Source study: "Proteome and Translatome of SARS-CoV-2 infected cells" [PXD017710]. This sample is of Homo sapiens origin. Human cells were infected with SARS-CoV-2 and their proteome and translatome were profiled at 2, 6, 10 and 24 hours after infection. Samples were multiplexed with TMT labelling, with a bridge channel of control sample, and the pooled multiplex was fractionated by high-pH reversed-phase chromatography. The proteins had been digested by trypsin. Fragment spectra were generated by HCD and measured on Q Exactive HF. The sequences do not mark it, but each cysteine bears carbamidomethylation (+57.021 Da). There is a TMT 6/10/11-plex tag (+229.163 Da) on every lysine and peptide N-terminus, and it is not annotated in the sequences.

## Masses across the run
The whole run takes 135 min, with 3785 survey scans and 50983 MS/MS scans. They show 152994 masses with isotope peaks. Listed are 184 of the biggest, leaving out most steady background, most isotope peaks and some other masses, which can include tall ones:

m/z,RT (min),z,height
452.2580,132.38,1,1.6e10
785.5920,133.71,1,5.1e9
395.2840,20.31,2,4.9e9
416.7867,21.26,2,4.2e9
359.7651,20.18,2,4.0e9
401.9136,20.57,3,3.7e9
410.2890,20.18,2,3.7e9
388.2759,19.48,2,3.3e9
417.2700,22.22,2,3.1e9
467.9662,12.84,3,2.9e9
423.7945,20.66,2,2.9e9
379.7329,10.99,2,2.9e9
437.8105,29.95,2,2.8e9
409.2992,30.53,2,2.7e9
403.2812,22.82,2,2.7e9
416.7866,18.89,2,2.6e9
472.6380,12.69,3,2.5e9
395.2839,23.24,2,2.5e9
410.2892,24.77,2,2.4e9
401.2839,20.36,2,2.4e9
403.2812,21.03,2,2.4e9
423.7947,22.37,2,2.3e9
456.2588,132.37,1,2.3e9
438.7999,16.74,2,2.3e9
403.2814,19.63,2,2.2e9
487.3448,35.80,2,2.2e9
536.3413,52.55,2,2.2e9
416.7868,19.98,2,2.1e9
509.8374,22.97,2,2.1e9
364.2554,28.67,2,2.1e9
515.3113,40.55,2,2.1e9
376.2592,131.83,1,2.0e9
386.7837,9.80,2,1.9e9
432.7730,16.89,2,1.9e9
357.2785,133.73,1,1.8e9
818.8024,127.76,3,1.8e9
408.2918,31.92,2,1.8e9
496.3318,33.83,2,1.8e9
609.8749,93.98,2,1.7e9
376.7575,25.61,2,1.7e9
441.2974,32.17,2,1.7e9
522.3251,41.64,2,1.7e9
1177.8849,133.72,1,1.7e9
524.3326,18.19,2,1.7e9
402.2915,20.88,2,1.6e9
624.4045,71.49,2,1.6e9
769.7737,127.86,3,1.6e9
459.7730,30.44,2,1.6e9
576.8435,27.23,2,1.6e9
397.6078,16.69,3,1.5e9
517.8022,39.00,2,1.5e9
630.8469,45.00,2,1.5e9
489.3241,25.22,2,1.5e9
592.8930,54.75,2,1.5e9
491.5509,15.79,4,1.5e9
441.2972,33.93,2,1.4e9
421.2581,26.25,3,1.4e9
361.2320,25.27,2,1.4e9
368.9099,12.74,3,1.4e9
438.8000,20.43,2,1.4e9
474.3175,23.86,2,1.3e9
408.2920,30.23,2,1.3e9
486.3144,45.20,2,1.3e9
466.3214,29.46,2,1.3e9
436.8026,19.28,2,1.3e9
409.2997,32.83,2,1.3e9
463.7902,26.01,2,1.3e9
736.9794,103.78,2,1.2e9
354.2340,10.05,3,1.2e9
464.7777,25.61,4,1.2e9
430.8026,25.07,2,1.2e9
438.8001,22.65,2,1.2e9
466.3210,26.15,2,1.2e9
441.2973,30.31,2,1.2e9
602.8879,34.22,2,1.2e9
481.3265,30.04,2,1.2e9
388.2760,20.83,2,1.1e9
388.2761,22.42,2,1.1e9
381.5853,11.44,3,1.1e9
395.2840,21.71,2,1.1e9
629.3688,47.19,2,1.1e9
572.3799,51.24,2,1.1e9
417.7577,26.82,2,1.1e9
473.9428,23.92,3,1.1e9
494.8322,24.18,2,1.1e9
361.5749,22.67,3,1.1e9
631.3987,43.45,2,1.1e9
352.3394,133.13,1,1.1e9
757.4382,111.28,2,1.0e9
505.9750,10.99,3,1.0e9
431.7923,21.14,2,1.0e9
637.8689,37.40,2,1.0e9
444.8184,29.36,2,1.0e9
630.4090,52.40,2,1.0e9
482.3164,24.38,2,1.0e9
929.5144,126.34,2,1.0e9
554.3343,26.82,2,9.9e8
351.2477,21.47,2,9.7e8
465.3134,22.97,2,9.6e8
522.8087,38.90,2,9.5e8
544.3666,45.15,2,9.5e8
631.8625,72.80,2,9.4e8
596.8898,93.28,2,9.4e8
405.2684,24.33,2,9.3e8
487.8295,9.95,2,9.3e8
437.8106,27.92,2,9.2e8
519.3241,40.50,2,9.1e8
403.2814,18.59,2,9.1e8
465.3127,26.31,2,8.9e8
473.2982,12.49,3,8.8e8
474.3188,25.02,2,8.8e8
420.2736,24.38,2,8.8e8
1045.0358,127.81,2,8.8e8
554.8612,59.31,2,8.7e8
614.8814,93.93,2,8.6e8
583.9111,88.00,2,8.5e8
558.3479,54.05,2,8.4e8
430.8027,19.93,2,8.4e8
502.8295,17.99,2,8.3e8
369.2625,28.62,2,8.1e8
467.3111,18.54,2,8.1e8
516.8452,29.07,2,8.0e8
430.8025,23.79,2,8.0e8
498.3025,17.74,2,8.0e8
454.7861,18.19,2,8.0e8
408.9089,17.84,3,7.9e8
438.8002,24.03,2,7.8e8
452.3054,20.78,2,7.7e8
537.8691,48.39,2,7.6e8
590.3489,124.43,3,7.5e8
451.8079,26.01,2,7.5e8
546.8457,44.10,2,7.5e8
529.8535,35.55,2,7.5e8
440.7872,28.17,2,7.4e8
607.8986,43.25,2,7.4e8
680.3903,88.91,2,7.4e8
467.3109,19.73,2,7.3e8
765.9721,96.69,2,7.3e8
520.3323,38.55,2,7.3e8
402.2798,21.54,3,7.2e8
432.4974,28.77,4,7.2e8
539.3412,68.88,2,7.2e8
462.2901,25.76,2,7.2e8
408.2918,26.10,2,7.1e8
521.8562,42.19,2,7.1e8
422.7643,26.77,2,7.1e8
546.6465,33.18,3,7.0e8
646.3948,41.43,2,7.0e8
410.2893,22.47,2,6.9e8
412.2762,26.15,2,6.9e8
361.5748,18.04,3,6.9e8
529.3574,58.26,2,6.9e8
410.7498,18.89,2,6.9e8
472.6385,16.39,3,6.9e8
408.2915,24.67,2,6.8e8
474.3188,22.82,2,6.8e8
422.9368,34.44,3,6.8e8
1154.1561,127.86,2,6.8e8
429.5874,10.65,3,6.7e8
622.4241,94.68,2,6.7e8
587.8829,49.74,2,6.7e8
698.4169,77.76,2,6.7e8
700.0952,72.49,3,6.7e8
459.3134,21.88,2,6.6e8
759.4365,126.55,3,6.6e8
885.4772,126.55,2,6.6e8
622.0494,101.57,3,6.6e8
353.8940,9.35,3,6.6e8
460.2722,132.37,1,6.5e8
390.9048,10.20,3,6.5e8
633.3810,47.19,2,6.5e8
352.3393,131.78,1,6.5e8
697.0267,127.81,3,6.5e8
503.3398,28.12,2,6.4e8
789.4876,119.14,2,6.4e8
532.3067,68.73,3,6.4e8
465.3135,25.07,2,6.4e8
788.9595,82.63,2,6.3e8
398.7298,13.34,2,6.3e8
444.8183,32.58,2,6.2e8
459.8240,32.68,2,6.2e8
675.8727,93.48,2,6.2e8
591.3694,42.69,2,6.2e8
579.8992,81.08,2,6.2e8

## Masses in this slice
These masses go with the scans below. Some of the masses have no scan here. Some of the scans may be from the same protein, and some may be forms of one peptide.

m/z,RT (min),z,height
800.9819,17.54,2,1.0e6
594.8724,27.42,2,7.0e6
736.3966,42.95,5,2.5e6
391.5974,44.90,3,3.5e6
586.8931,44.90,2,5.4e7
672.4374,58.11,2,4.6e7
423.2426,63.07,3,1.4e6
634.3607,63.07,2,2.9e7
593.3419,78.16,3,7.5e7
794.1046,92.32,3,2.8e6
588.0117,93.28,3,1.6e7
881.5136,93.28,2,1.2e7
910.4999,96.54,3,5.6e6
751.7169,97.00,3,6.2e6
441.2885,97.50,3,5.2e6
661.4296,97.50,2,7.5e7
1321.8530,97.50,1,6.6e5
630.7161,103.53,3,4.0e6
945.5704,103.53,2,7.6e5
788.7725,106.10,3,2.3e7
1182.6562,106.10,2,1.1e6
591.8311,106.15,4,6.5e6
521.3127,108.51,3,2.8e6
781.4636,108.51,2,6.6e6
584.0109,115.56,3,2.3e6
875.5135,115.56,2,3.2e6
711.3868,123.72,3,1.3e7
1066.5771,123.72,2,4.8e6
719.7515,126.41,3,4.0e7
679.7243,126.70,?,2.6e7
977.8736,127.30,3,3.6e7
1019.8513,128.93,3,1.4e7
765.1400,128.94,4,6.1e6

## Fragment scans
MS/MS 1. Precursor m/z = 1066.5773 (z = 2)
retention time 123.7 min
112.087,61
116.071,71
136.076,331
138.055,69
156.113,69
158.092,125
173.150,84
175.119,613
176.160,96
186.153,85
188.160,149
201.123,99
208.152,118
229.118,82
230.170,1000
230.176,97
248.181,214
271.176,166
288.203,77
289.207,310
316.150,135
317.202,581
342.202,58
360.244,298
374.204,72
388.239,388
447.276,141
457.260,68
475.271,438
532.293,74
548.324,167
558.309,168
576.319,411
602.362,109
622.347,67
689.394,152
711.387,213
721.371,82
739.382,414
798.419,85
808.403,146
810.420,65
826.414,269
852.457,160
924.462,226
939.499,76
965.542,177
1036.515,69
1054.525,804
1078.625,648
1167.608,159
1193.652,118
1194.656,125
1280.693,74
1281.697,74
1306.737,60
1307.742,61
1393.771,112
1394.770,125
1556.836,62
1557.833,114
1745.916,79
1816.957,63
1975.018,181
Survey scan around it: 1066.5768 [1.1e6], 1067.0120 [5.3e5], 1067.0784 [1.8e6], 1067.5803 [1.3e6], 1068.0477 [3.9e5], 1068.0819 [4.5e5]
Candidate: SASTYSLDILYSGSGILR (secure, 99%)
Annotated peaks:
imm(R-NH3) 112.087
imm(Y) 136.076
y1-NH3 158.092
y1 175.119
int. SL 201.123
int. LD 229.118
cleaved tag 230.170
y2-NH3 271.176
y2 288.203
a1 289.207
int. SLD 316.150
b1 317.202
int. LDI 342.202
a2 360.244
b2 388.239
a3 447.276
b3-H2O 457.260
b3 475.271
a4 548.324
b4-H2O 558.309
b4 576.319
y6 602.362
y7 689.394
a5 711.387
b5-H2O 721.371
b5 739.382
a6 798.419
b6-H2O 808.403
b6 826.414
y8 852.457
b7 939.499
y9 965.542
b8-H2O 1036.515
b8 1054.525
y10 1078.625
b9 1167.608
y11 1193.652
y11 isotope 1194.656
b10 1280.693
b10 isotope 1281.697
y12 1306.737
y12 isotope 1307.742
y13 1393.771
y13 isotope 1394.770
y14 1556.836
y14 isotope 1557.833

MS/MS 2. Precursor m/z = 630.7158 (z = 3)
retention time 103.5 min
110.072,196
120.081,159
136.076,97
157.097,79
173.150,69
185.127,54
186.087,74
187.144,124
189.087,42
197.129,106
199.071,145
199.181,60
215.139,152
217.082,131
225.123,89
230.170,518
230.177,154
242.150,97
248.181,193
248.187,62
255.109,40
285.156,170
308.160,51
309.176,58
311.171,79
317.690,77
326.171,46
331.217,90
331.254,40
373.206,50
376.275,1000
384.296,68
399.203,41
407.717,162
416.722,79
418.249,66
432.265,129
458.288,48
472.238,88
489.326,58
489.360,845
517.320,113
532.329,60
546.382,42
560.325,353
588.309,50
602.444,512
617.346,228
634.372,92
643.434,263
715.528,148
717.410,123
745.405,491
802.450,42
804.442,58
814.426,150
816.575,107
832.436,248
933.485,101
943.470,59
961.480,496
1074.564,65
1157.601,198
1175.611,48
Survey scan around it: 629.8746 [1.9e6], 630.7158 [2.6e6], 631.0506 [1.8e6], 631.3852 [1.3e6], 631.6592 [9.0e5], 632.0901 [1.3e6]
Candidate: TTQGQSELTLLLK (secure, 99%)
Annotated peaks:
int. QG 186.087
int. LT-CO 187.144
int. SE-CO 189.087
int. LT-H2O 197.129
int. SE-H2O 199.071
int. LT 215.139
int. SE 217.082
cleaved tag 230.170
b1 331.217
y1 376.275
b2 432.265
y2 489.360
a3 532.329
b3 560.325
y3 602.444
b4 617.346
y4 715.528
a5 717.410
b5 745.405
a6 804.442
b6-H2O 814.426
y5 816.575
b6 832.436
a7 933.485
b7-H2O 943.470
b7 961.480
b8 1074.564
b9-H2O 1157.601
b9 1175.611

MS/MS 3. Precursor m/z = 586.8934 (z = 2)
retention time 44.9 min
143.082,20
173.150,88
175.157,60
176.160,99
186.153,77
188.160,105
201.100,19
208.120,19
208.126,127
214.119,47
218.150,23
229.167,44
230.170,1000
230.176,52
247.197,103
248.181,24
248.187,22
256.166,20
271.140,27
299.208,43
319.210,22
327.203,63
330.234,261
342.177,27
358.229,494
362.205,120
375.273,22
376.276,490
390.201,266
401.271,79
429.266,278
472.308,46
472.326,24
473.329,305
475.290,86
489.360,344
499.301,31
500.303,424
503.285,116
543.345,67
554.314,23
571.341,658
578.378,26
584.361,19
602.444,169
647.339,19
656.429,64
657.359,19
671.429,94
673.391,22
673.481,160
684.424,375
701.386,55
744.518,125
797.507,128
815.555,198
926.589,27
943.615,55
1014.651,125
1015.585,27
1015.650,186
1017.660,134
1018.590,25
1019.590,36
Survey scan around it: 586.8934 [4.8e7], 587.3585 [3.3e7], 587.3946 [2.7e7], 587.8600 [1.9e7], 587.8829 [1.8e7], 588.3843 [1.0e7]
Candidate: QAAAIIK (secure, 99%)
Annotated peaks:
int. AA 143.082
int. AAA 214.119
cleaved tag 230.170
int. AAI 256.166
int. AAAI 327.203
a1 330.234
b1 358.229
y1 376.276
a2 401.271
b2 429.266
a3 472.308
y2 489.360
b3 500.303
a4 543.345
b4-NH3 554.314
b4 571.341
p-NH3^2 578.378
y3 602.444
a5 656.429
y4 673.481
b5 684.424
y5 744.518
b6 797.507
y6 815.555

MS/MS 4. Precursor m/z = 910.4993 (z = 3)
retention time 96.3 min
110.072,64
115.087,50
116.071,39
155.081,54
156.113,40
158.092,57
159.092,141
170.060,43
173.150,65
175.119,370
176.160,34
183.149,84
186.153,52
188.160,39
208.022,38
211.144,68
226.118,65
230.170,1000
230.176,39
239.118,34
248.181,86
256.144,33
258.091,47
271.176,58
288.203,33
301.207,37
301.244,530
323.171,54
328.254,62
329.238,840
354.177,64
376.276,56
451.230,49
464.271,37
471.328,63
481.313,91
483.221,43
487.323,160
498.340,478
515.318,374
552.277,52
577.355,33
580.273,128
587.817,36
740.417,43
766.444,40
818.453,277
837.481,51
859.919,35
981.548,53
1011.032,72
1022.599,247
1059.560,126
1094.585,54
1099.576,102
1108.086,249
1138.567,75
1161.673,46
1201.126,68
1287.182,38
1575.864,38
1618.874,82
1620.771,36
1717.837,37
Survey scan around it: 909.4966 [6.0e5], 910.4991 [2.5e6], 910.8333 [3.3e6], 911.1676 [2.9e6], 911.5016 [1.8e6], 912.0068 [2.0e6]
Candidate: VWPPGAQEPCTVRPAQVEPLLR (secure, 99%)
Annotated peaks:
int. PG 155.081
y1-NH3 158.092
imm(W) 159.092
y1 175.119
int. PL-CO 183.149
int. PL 211.144
int. PGA 226.118
cleaved tag 230.170
int. PC 258.091
y2-NH3 271.176
y2 288.203
a1 301.244
int. PPGA 323.171
b1 329.238
int. PGAQ 354.177
int. PPGAQ 451.230
y4-NH3 481.313
int. PGAQE 483.221
a2 487.323
y4 498.340
b2 515.318
int. PPGAQE 580.273
b5 766.444
y14^2 818.453
b6 837.481
y18^2 1011.032
y9 1022.599
y19^2 1059.560
b8 1094.585
y20-NH3^2 1099.576
y20^2 1108.086
y10-NH3 1161.673
y21^2 1201.126
y14-NH3 1618.874

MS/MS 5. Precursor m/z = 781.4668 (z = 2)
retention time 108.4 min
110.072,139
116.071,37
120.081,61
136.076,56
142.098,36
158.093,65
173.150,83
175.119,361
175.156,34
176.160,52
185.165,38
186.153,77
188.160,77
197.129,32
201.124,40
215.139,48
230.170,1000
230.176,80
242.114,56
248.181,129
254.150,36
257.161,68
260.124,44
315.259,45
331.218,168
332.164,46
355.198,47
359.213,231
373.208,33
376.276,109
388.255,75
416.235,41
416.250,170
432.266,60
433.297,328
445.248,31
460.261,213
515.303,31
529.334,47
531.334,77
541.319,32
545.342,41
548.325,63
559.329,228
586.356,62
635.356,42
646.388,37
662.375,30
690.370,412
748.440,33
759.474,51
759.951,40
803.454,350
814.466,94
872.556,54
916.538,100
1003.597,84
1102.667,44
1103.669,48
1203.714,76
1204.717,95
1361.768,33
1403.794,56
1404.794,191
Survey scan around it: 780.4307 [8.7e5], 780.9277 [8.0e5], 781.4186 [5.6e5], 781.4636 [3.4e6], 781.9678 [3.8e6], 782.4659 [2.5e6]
Candidate: ETVMIITGTLVR (secure, 99%)
Annotated peaks:
y1-NH3 158.093
y1 175.119
int. IT-H2O 197.129
int. TV 201.124
int. IT 215.139
cleaved tag 230.170
int. TGT-H2O 242.114
y2-NH3 257.161
int. TGT 260.124
a1 331.218
int. TVM 332.164
b1 359.213
int. ITGT 373.208
a2 432.266
int. TVMI 445.248
b2 460.261
a3 531.334
b3-H2O 541.319
y5 545.342
b3 559.329
y6 646.388
a4 662.375
b4 690.370
y7 759.474
b5 803.454
y8 872.556
b6 916.538
y9 1003.597
y10 1102.667
y10 isotope 1103.669
y11 1203.714
y11 isotope 1204.717

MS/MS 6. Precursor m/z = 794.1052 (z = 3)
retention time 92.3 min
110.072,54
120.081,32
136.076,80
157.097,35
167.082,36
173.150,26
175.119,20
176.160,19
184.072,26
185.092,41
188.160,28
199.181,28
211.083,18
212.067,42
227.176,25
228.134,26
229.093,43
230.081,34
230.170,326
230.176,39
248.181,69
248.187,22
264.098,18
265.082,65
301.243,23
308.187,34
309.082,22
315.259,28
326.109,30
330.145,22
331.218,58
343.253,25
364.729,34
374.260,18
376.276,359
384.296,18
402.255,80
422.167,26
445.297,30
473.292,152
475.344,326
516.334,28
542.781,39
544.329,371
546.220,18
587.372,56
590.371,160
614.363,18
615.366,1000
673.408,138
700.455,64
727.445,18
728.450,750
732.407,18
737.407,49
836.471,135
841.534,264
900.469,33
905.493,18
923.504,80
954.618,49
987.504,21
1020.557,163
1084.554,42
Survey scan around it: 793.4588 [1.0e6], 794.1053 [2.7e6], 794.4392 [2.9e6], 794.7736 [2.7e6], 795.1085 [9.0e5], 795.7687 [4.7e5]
Candidate: TAAAAIILNNNPSYM[Oxidation]DVK (secure, 99%)
Annotated peaks:
imm(Y) 136.076
int. PS-CO 157.097
int. PS-H2O 167.082
int. PS 185.092
int. II-CO 199.181
int. II 227.176
int. LN 228.134
int. NN 229.093
cleaved tag 230.170
b1 331.218
a2 374.260
y1 376.276
b2 402.255
a3 445.297
b3 473.292
y2 475.344
a4 516.334
y7^2 542.781
b4 544.329
a5 587.372
y3 590.371
b5 615.366
y4-CH4SO 673.408
a6 700.455
b6 728.450
y4 737.407
y5-CH4SO 836.471
b7 841.534
y5 900.469
y6-CH4SO 923.504
b8 954.618
y6 987.504
y7-CH4SO 1020.557
y7 1084.554

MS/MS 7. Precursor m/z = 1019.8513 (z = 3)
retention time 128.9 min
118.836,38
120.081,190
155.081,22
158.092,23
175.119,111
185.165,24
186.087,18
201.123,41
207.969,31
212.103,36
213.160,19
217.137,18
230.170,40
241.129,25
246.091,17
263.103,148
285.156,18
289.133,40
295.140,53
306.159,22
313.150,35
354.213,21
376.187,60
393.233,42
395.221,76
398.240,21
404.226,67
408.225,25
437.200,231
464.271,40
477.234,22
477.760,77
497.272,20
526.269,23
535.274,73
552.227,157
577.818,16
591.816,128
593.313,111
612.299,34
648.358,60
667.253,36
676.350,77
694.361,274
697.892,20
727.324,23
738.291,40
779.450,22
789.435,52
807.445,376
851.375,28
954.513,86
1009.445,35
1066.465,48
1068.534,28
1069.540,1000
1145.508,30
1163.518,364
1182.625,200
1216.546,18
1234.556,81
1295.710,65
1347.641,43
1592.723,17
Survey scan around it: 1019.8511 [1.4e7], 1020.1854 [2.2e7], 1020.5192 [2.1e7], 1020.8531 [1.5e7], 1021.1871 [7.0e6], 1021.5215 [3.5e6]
Candidate: YAETLFDILVAGGMLAPGGTLADDMMR (secure, 99%)
Annotated peaks:
imm(F) 120.081
int. PG 155.081
y1-NH3 158.092
y1 175.119
int. LV-CO 185.165
int. AGG 186.087
int. PGG 212.103
int. LV 213.160
cleaved tag 230.170
int. GGM 246.091
int. FD 263.103
int. VAGG 285.156
y2-NH3 289.133
y2 306.159
int. PGGT 313.150
int. LFD 376.187
b1 393.233
y3 437.200
b2 464.271
int. TLFD 477.234
int. PGGTLA 497.272
y4 552.227
b3 593.313
y5 667.253
b4-H2O 676.350
b4 694.361
y6 738.291
a5 779.450
b5-H2O 789.435
b5 807.445
y7 851.375
b6 954.513
y9 1009.445
y10 1066.465
b7 1069.540
y11-H2O 1145.508
y11 1163.518
b8 1182.625
y12-H2O 1216.546
y12 1234.556
b9 1295.710
y13 1347.641
y16 1592.723

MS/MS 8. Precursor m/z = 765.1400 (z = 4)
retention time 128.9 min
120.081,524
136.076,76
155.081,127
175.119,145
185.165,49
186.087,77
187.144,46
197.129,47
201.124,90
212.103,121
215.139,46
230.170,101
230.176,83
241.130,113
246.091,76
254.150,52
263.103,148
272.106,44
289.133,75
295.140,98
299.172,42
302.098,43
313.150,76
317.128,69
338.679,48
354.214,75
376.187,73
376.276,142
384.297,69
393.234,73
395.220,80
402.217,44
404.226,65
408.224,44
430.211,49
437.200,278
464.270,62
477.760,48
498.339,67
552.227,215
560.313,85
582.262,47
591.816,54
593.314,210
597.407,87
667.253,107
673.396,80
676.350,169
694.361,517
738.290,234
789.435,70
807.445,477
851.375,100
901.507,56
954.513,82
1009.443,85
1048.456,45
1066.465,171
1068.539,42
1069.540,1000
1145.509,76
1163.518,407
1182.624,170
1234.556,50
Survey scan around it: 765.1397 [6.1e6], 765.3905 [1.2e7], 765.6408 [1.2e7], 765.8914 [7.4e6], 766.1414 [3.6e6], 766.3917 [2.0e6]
The same neutral mass as scan 7, in a different charge state and at about the same time. The peaks in common include that scan's y4, y5, y6, y7, y9, y10, y11 and y12.
Candidate: YAETLFDILVAGGMLAPGGTLADDMMR (secure, 99%)
Annotated peaks:
imm(F) 120.081
imm(Y) 136.076
int. PG 155.081
y1 175.119
int. AGG 186.087
int. TL-CO 187.144
int. TL-H2O 197.129
int. PGG 212.103
int. TL 215.139
cleaved tag 230.170
int. GGM 246.091
int. FD 263.103
y2-NH3 289.133
int. ADD 302.098
int. PGGT 313.150
int. AGGM 317.128
int. LFD 376.187
b1 393.234
y3 437.200
b2 464.270
y4 552.227
y11^2 582.262
b3 593.314
y5 667.253
b4-H2O 676.350
b4 694.361
y6 738.290
b5-H2O 789.435
b5 807.445
y7 851.375
b6 954.513
y9 1009.443
y10-H2O 1048.456
y10 1066.465
b7 1069.540
y11-H2O 1145.509
y11 1163.518
b8 1182.624
y12 1234.556

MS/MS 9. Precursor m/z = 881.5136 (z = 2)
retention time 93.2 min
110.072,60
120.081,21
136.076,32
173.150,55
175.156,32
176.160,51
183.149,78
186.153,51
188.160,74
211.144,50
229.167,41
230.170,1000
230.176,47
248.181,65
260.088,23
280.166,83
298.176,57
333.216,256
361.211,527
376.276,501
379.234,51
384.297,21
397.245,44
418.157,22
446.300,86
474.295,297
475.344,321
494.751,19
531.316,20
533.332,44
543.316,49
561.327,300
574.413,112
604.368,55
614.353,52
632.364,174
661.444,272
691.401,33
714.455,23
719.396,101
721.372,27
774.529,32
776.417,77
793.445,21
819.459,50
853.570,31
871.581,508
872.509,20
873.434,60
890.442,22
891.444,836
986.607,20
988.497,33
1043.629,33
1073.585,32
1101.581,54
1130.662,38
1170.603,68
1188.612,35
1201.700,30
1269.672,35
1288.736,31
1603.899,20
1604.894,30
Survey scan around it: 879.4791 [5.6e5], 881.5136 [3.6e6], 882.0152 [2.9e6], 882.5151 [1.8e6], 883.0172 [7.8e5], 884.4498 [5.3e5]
Candidate: MLSASGDPISVVK (secure, 99%)
Annotated peaks:
int. PI-CO 183.149
int. PI 211.144
cleaved tag 230.170
int. SGD 260.088
int. PIS-H2O 280.166
int. PIS 298.176
a1 333.216
b1 361.211
y1 376.276
int. PISV 397.245
a2 446.300
b2 474.295
y2 475.344
a3 533.332
b3-H2O 543.316
b3 561.327
y3 574.413
a4 604.368
b4-H2O 614.353
b4 632.364
y4 661.444
a5 691.401
b5 719.396
y5 774.529
b6 776.417
y6-H2O 853.570
y6 871.581
p-H2O^2 872.509
b7-H2O 873.434
b7 891.444
y7 986.607
b8 988.497
y8 1043.629
a9 1073.585
b9 1101.581
y9 1130.662
b10-H2O 1170.603
b10 1188.612
y10 1201.700
b11-H2O 1269.672
y11 1288.736

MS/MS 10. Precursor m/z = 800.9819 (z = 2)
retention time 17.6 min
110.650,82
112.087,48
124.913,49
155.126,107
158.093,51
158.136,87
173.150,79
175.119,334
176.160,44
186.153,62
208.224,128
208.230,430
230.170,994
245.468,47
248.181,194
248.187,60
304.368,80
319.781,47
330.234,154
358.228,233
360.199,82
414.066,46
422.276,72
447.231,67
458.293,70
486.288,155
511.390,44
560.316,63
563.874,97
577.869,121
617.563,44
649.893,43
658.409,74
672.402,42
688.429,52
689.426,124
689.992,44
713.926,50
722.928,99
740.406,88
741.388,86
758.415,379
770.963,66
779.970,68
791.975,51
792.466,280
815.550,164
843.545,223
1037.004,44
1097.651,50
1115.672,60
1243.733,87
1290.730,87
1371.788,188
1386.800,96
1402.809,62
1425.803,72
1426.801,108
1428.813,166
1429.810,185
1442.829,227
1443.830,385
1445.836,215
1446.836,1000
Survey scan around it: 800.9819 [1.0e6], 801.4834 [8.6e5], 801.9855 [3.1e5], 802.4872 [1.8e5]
Candidate: QQKPTLSGQR (secure, 99%)
Annotated peaks:
imm(R-NH3) 112.087
y1-NH3 158.093
y1 175.119
cleaved tag 230.170
a1 330.234
b1 358.228
y3 360.199
y4 447.231
a2 458.293
b2 486.288
y5 560.316
b6^2 577.869
b8^2 649.893
b9^2 713.926
y7-H2O 740.406
y7-NH3 741.388
y7 758.415
p-H2O^2 791.975
p-NH3^2 792.466
a3 815.550
b3 843.545
y8 1115.672
y9 1243.733

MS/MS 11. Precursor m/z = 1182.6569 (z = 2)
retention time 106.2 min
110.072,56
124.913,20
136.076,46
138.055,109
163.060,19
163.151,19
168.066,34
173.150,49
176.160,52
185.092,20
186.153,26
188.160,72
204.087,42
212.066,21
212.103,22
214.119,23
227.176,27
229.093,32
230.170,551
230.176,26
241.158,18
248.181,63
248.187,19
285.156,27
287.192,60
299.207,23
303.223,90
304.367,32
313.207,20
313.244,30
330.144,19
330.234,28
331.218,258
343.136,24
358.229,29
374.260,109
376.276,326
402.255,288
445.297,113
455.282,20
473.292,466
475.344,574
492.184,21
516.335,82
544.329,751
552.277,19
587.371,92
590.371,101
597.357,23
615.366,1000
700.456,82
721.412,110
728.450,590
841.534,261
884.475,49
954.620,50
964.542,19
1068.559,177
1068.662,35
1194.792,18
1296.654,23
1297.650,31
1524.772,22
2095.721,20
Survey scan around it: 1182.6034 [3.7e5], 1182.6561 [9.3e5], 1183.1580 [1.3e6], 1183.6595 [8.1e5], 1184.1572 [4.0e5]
Compared with scan 6, the neutral mass is about 15.99 Da lighter. Shared peaks include that scan's b4, b5, b6, b7, b8, y1, y2 and y3. Shifted by that mass: that scan's y4 to 721.412, y5 to 884.475, y7 to 1068.559.
Candidate: TAAAAIILNNNPSYMDVK (secure, 99%)
Annotated peaks:
imm(Y) 136.076
int. PS 185.092
int. NP 212.103
int. AAA 214.119
int. II 227.176
int. NN 229.093
cleaved tag 230.170
int. AAAA 285.156
a1 303.223
b1 331.218
int. NNN 343.136
a2 374.260
y1 376.276
b2 402.255
a3 445.297
b3-H2O 455.282
b3 473.292
y2 475.344
a4 516.335
b4 544.329
a5 587.371
y3 590.371
b5-H2O 597.357
b5 615.366
a6 700.456
y4 721.412
b6 728.450
b7 841.534
y5 884.475
b8 954.620
y7 1068.559
b9 1068.662
y9 1296.654
y9 isotope 1297.650

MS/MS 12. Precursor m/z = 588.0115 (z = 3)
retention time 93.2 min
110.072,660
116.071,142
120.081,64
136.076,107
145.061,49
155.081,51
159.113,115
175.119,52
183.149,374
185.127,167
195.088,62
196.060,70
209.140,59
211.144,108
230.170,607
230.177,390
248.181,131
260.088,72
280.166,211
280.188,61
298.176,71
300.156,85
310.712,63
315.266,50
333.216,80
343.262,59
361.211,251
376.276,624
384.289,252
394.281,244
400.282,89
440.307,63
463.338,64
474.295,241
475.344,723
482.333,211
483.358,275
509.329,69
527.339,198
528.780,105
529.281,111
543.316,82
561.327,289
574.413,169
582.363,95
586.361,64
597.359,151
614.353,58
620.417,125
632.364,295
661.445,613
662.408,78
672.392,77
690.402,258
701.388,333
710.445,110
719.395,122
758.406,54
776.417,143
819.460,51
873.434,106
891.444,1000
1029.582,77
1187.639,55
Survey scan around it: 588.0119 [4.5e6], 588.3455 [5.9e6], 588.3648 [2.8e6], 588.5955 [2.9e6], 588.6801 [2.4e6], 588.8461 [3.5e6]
The same neutral mass as scan 9, in a different charge state and at about the same time. Shared peaks include scan 9's b4, b5, b6, b7, y1, y2, y3 and y4.
Candidate: MLSASGDPISVVK (secure, 99%)
Annotated peaks:
int. SG 145.061
int. PI-CO 183.149
int. PI 211.144
cleaved tag 230.170
int. SGD 260.088
int. PIS-H2O 280.166
int. PIS 298.176
a1 333.216
b1 361.211
y1 376.276
b2 474.295
y2 475.344
b3-H2O 543.316
b3 561.327
y3 574.413
b4-H2O 614.353
b4 632.364
y4 661.445
b5-H2O 701.388
b5 719.395
b6-H2O 758.406
b6 776.417
b7-H2O 873.434
b7 891.444

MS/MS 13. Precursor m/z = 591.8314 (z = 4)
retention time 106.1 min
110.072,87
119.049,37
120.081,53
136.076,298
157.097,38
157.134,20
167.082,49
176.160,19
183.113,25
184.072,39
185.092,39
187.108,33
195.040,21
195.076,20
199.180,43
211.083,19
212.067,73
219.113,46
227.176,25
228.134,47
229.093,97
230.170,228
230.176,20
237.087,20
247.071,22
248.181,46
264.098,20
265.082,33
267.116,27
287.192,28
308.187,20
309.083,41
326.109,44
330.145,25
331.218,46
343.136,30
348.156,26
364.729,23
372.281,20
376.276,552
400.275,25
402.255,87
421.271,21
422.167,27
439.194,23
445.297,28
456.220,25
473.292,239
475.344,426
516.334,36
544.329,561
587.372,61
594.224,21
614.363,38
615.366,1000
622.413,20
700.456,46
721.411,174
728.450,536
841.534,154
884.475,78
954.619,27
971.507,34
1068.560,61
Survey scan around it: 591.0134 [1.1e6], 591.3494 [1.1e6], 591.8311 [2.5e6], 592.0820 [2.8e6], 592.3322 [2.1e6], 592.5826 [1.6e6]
Same neutral mass as scan 11, at another charge and at about the same time. Recurring here: that scan's b6, b7, b8, y1, y2, y4, y5 and y7.
Candidate: TAAAAIILNNNPSYMDVK (secure, 99%)
Annotated peaks:
imm(Y) 136.076
int. PS-CO 157.097
int. PS-H2O 167.082
int. PS 185.092
int. II-CO 199.180
int. II 227.176
int. LN 228.134
int. NN 229.093
cleaved tag 230.170
int. PSY-H2O 330.145
b1 331.218
int. NNN 343.136
int. PSY 348.156
y1 376.276
b2 402.255
a3 445.297
int. LNNN 456.220
b3 473.292
y2 475.344
a4 516.334
b4 544.329
a5 587.372
int. PSYMD 594.224
b5 615.366
a6 700.456
y4 721.411
b6 728.450
b7 841.534
y5 884.475
b8 954.619
y6 971.507
y7 1068.560

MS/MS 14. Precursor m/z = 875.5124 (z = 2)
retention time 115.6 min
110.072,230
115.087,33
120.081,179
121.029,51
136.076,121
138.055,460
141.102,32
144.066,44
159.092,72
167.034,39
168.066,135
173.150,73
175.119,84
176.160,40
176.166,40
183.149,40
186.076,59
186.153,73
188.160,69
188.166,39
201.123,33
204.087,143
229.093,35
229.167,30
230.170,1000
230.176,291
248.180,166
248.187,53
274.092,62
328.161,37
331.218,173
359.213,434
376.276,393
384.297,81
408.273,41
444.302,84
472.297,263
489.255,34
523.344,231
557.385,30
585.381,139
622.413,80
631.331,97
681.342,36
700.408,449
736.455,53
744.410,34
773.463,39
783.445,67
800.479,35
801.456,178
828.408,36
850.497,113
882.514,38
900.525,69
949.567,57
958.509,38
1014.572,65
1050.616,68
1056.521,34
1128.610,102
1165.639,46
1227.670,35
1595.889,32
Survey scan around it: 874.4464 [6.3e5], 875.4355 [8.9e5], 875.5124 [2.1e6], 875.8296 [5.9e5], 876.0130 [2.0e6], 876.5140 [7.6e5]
Candidate: ELLDTVNNVFK (secure, 99%)
Annotated peaks:
imm(F) 120.081
int. TV 201.123
int. NN 229.093
cleaved tag 230.170
int. VNN 328.161
a1 331.218
b1 359.213
y1 376.276
a2 444.302
b2 472.297
y2 523.344
a3 557.385
b3 585.381
y3 622.413
b4 700.408
y4 736.455
a5 773.463
b5-H2O 783.445
b5 801.456
y5 850.497
b6-H2O 882.514
b6 900.525
y6 949.567
b7 1014.572
y7 1050.616
b8 1128.610
y8 1165.639
b9 1227.670

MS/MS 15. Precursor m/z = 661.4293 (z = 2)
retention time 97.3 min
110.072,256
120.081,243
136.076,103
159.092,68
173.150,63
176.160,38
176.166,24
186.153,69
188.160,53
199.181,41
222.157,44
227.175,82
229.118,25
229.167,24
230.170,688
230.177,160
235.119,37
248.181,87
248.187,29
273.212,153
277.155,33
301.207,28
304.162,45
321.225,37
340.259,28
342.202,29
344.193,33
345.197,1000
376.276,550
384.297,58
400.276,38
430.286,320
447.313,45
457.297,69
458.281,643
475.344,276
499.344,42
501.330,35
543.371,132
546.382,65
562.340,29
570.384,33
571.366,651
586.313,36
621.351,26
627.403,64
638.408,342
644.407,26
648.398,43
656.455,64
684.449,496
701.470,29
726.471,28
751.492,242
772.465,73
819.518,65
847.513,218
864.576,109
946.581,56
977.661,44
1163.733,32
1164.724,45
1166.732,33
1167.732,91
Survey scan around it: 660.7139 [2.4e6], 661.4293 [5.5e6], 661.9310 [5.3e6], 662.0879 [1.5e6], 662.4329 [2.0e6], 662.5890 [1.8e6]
Candidate: DIILYVK (secure, 99%)
Annotated peaks:
imm(Y) 136.076
int. II-CO 199.181
int. II 227.175
cleaved tag 230.170
int. LY 277.155
int. IIL 340.259
b1 345.197
y1 376.276
a2 430.286
b2 458.281
y2 475.344
a3 543.371
b3 571.366
y3 638.408
a4 656.455
b4 684.449
y4 751.492
a5 819.518
b5 847.513
y5 864.576
b6 946.581
y6 977.661

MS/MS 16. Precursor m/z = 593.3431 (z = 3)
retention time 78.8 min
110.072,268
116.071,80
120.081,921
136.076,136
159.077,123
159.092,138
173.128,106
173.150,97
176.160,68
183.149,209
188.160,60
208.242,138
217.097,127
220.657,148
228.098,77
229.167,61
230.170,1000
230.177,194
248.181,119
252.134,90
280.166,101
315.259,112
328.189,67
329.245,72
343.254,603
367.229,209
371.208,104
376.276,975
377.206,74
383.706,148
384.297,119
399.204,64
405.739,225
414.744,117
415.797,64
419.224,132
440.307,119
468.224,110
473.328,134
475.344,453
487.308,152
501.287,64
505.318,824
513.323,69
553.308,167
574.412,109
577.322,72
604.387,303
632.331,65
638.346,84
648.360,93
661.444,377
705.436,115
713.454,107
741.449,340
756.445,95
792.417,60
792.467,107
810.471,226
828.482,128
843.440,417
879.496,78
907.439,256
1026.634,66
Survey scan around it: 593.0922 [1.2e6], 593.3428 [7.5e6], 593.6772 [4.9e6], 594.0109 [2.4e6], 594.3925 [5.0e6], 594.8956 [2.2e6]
Compared with scan 12, the neutral mass is about 15.99 Da heavier. Recurring here: that scan's y1, y2, y3 and y4. Moved by the same mass: scan 12's b1 to 377.206, b3 to 577.322, b4 to 648.360, b6 to 792.417, b7 to 907.439.
Candidate: M[Oxidation]LSASGDPISVVK (secure, 99%)
Annotated peaks:
cleaved tag 230.170
y1 376.276
b1 377.206
y2 475.344
b3-CH4SO 513.323
y3 574.412
b3 577.322
b4 648.360
y4 661.444
b6 792.417
b7-CH4SO 843.440
b7 907.439
Probable second peptide in the scan: LPPGFSASSTVEK/3 at m/z 593.34, with b2 440.307, y2 505.318, y3 604.387, y4 705.436, b5 741.449, y5 792.467, b6 828.482, y6 879.496

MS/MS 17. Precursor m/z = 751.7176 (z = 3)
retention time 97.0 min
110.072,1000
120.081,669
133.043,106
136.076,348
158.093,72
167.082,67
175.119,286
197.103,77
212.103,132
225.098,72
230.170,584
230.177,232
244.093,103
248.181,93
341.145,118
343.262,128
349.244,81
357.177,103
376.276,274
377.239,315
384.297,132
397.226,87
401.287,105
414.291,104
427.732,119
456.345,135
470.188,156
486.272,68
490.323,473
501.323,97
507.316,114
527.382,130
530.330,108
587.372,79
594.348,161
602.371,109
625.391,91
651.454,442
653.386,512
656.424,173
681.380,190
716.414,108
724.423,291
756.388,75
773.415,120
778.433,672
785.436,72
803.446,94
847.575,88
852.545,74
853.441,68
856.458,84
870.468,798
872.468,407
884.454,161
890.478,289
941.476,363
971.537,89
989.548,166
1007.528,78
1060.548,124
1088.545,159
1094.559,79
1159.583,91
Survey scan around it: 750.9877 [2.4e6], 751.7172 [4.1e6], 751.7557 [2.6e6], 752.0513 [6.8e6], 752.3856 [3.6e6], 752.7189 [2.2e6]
Candidate: FLYACGFASHPNEELLR (secure, 99%)
Annotated peaks:
imm(H) 110.072
imm(F) 120.081
imm(C(cam)) 133.043
imm(Y) 136.076
y1-NH3 158.093
y1 175.119
int. SH-CO 197.103
int. PN 212.103
int. SH 225.098
cleaved tag 230.170
int. NE 244.093
int. PNE 341.145
a1 349.244
b1 377.239
y3 401.287
int. PNEE 470.188
b2 490.323
y4 530.330
a3 625.391
b3 653.386
b4 724.423
y6-NH3 756.388
y6 773.415
y7-NH3 853.441
a5 856.458
y7 870.468
b5 884.454
b6 941.476
y8 1007.528
a7 1060.548
b7 1088.545
y9 1094.559
b8 1159.583

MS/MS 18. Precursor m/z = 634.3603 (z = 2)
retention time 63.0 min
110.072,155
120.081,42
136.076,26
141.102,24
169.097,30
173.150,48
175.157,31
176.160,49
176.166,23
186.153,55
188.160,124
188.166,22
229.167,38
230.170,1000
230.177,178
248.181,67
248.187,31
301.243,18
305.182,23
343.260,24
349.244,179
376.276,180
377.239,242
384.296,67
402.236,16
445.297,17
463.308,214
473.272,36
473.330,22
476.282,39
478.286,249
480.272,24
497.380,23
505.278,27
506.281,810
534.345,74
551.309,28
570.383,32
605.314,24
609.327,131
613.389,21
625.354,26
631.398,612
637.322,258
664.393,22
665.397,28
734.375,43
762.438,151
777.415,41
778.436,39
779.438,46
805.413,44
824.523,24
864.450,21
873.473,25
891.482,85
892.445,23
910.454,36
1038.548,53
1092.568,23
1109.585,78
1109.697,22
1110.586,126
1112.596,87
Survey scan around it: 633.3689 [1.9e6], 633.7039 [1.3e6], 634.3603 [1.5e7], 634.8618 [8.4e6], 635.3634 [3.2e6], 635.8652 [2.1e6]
Candidate: FEMPASK (secure, 99%)
Annotated peaks:
imm(F) 120.081
int. PA-CO 141.102
int. PA 169.097
cleaved tag 230.170
a1 349.244
y1 376.276
b1 377.239
y2-H2O 445.297
y2 463.308
a2 478.286
b2 506.281
y3 534.345
a3 609.327
y4-H2O 613.389
p-H2O^2 625.354
y4 631.398
b3 637.322
b4 734.375
y5 762.438
a5 777.415
b5 805.413
a6 864.450
y6-H2O 873.473
y6 891.482
b6 892.445

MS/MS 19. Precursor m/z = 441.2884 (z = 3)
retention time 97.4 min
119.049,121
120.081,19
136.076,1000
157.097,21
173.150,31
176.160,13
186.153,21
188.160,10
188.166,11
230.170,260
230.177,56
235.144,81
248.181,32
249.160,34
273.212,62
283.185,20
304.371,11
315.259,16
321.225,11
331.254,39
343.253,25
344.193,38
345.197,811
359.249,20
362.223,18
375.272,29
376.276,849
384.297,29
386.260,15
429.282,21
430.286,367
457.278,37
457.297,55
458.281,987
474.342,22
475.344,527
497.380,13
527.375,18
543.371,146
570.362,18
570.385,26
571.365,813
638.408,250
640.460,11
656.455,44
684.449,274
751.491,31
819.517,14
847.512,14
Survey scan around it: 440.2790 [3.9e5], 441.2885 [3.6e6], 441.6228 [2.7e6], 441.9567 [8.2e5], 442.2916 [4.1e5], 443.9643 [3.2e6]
The same neutral mass as scan 15, in a different charge state and at about the same time. Shared peaks include that scan's b2, b3, b4, b5, y1, y2, y3 and y4.
Candidate: DIILYVK (secure, 99%)
Annotated peaks:
imm(Y) 136.076
cleaved tag 230.170
b1 345.197
y1-NH3 359.249
y1 376.276
a2 430.286
b2 458.281
y2 475.344
a3 543.371
b3 571.365
y3 638.408
a4 656.455
b4 684.449
y4 751.491
a5 819.517
b5 847.512

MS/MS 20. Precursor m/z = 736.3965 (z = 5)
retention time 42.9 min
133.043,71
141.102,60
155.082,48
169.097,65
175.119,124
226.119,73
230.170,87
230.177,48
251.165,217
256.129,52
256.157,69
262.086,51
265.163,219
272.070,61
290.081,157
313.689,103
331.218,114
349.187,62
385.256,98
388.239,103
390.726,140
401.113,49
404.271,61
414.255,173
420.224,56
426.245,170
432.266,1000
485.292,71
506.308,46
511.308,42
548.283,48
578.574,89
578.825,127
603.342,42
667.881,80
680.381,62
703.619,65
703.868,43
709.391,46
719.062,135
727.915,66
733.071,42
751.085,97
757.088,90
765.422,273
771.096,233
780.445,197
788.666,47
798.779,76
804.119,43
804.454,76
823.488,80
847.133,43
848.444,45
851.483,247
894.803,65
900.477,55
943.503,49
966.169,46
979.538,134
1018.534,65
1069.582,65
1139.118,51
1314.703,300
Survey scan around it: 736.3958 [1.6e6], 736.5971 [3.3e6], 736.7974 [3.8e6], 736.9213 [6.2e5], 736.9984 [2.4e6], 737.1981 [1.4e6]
Candidate: TTPPPGAQCEVPASPQRPSRPGALPEQTRPLR (probable, 90%)
Annotated peaks:
imm(C(cam)) 133.043
y1 175.119
int. PGA 226.119
cleaved tag 230.170
int. PAS 256.129
b1 331.218
int. PPPG 349.187
y3 385.256
a2 404.271
b2-H2O 414.255
int. PPPGA 420.224
b2 432.266
b3-H2O 511.308
int. PPPGAQ 548.283
y12^2 667.881
y21^3 771.096
b6 780.445
y22^3 804.119
y22^3 isotope 804.454
a7 823.488
y23^3 847.133
b7 851.483
b24^3 894.803
y24^3 900.477
b8 979.538

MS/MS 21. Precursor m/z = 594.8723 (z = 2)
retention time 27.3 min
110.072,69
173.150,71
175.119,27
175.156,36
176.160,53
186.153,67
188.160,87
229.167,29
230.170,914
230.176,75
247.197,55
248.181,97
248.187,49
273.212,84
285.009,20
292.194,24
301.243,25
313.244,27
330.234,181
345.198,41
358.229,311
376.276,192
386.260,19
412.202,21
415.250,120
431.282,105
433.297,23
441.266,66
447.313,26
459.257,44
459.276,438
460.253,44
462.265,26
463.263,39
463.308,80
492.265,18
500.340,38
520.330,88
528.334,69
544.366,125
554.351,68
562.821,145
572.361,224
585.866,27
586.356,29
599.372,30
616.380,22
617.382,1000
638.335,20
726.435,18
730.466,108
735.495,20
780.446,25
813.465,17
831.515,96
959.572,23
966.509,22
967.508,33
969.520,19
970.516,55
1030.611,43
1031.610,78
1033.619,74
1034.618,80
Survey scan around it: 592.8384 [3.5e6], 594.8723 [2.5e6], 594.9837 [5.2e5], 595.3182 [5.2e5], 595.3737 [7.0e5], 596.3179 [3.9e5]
Candidate: QTLPGSK (secure, 99%)
Annotated peaks:
cleaved tag 230.170
a1 330.234
b1 358.229
y1 376.276
a2 431.282
b2-H2O 441.266
b2 459.276
y2 463.308
y3 520.330
a3 544.366
b3-H2O 554.351
b3 572.361
p-H2O^2 585.866
p-NH3^2 586.356
y4-H2O 599.372
y4 617.382
b5 726.435
y5 730.466
b6 813.465
y6 831.515

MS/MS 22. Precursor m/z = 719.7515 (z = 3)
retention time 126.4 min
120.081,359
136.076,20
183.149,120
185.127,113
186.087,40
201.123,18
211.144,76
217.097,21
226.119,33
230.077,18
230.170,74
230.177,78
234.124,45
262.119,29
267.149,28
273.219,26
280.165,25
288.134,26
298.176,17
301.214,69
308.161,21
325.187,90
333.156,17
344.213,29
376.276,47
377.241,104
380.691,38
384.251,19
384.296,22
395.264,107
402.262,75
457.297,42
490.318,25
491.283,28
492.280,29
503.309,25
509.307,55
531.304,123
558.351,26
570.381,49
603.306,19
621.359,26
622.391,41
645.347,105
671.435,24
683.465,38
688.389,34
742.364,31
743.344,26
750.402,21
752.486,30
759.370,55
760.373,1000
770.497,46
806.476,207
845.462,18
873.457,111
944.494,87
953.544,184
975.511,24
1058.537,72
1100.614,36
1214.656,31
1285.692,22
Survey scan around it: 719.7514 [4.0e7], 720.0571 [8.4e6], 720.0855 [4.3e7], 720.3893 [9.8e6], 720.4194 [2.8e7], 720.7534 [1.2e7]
Candidate: NILLSIGELPQEMNK (probable, 90%)
Annotated peaks:
cleaved tag 230.170
b1 344.213
y1 376.276
b2 457.297
y2 490.318
b3 570.381
y3 621.359
b4 683.465
y4 750.402
b5-H2O 752.486
b5 770.497
y6 975.511

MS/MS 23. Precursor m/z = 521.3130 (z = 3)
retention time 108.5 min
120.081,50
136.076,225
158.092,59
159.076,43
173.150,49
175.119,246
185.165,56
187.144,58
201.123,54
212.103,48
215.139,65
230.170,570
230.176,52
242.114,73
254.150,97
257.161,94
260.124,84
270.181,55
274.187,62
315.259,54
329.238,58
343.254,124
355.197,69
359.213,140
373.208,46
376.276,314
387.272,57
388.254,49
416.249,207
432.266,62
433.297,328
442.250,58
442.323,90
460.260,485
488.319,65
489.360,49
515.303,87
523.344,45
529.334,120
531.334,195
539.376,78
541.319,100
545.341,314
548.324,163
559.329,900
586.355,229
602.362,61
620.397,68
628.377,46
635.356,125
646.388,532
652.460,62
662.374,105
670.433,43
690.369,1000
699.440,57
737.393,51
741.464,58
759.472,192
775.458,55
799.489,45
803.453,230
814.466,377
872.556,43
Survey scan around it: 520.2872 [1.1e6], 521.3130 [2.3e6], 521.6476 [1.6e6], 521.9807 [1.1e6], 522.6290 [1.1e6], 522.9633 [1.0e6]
The same neutral mass as scan 5, at another charge and at about the same time. Shared peaks include scan 5's b3, b4, b5, y1, y5, y6, y7 and y8.
Candidate: ETVMIITGTLVR (secure, 99%)
Annotated peaks:
y1-NH3 158.092
int. TG 159.076
y1 175.119
int. IT-CO 187.144
int. TV 201.123
int. IT 215.139
cleaved tag 230.170
int. TGT-H2O 242.114
y2-NH3 257.161
int. TGT 260.124
y2 274.187
b1 359.213
int. ITGT 373.208
y3 387.272
a2 432.266
b2-H2O 442.250
b2 460.260
y4 488.319
p-H2O^3 515.303
a3 531.334
b3-H2O 541.319
y5 545.341
b3 559.329
y11^2 602.362
y6-H2O 628.377
y6 646.388
a4 662.374
b4 690.369
y7-H2O 741.464
y7 759.472
a5 775.458
b5 803.453
y8 872.556

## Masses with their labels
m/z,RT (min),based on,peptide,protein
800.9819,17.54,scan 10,QQKPTLSGQR,BZW1
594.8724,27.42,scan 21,QTLPGSK,NAPRT
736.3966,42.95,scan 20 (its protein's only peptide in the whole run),TTPPPGAQCEVPASPQRPSRPGALPEQTRPLR,PAIP1 (rests on one peptide)
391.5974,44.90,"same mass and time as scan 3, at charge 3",QAAAIIK,MTTP
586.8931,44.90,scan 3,QAAAIIK,MTTP
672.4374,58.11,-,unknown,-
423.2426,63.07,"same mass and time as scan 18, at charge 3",FEMPASK,MTTP
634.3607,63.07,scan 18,FEMPASK,MTTP
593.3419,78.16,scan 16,M[Oxidation]LSASGDPISVVK,MTTP
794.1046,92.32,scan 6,TAAAAIILNNNPSYM[Oxidation]DVK,MTTP
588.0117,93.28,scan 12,MLSASGDPISVVK,MTTP
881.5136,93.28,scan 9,MLSASGDPISVVK,MTTP
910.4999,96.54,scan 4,VWPPGAQEPCTVRPAQVEPLLR,NAPRT
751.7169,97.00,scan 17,FLYACGFASHPNEELLR,MTTP
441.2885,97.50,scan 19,DIILYVK,BZW1
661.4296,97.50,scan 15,DIILYVK,BZW1
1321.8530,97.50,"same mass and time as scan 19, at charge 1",DIILYVK,BZW1
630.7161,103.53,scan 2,TTQGQSELTLLLK,BZW1
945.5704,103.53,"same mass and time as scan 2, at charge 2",TTQGQSELTLLLK,BZW1
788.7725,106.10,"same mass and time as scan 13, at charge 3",TAAAAIILNNNPSYMDVK,MTTP
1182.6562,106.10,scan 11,TAAAAIILNNNPSYMDVK,MTTP
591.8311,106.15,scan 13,TAAAAIILNNNPSYMDVK,MTTP
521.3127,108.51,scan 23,ETVMIITGTLVR,MTTP
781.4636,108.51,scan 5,ETVMIITGTLVR,MTTP
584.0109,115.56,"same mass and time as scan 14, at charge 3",ELLDTVNNVFK,PDCD10
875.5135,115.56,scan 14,ELLDTVNNVFK,PDCD10
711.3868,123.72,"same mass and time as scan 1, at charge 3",SASTYSLDILYSGSGILR,MTTP
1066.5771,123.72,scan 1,SASTYSLDILYSGSGILR,MTTP
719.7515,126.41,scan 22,NILLSIGELPQEMNK,MTTP
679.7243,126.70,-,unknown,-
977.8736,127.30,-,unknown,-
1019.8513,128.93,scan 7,YAETLFDILVAGGMLAPGGTLADDMMR,BZW1
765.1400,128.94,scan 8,YAETLFDILVAGGMLAPGGTLADDMMR,BZW1

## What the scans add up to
- Scans 1, 3, 5, 6, 9, 11, 12, 13, 16, 17, 18, 22 and 23: 8 peptides of Microsomal triglyceride transfer protein large subunit (MTTP, P55157). These scans cover residues 272-278, 393-409, 426-437, 541-573, 585-591, 627-644 and 717-729 of its 894 residues.
- Scans 2, 7, 8, 10, 15 and 19: 4 peptides of eIF5-mimic protein 2 (BZW1, Q7L1Q6). These scans cover residues 6-15, 66-92, 273-279 and 332-344 of its 419 residues.
- Scans 4 and 21: 2 peptides of Nicotinate phosphoribosyltransferase (NAPRT, Q6XQN6). These scans cover residues 415-421 and 454-475 of its 538 residues.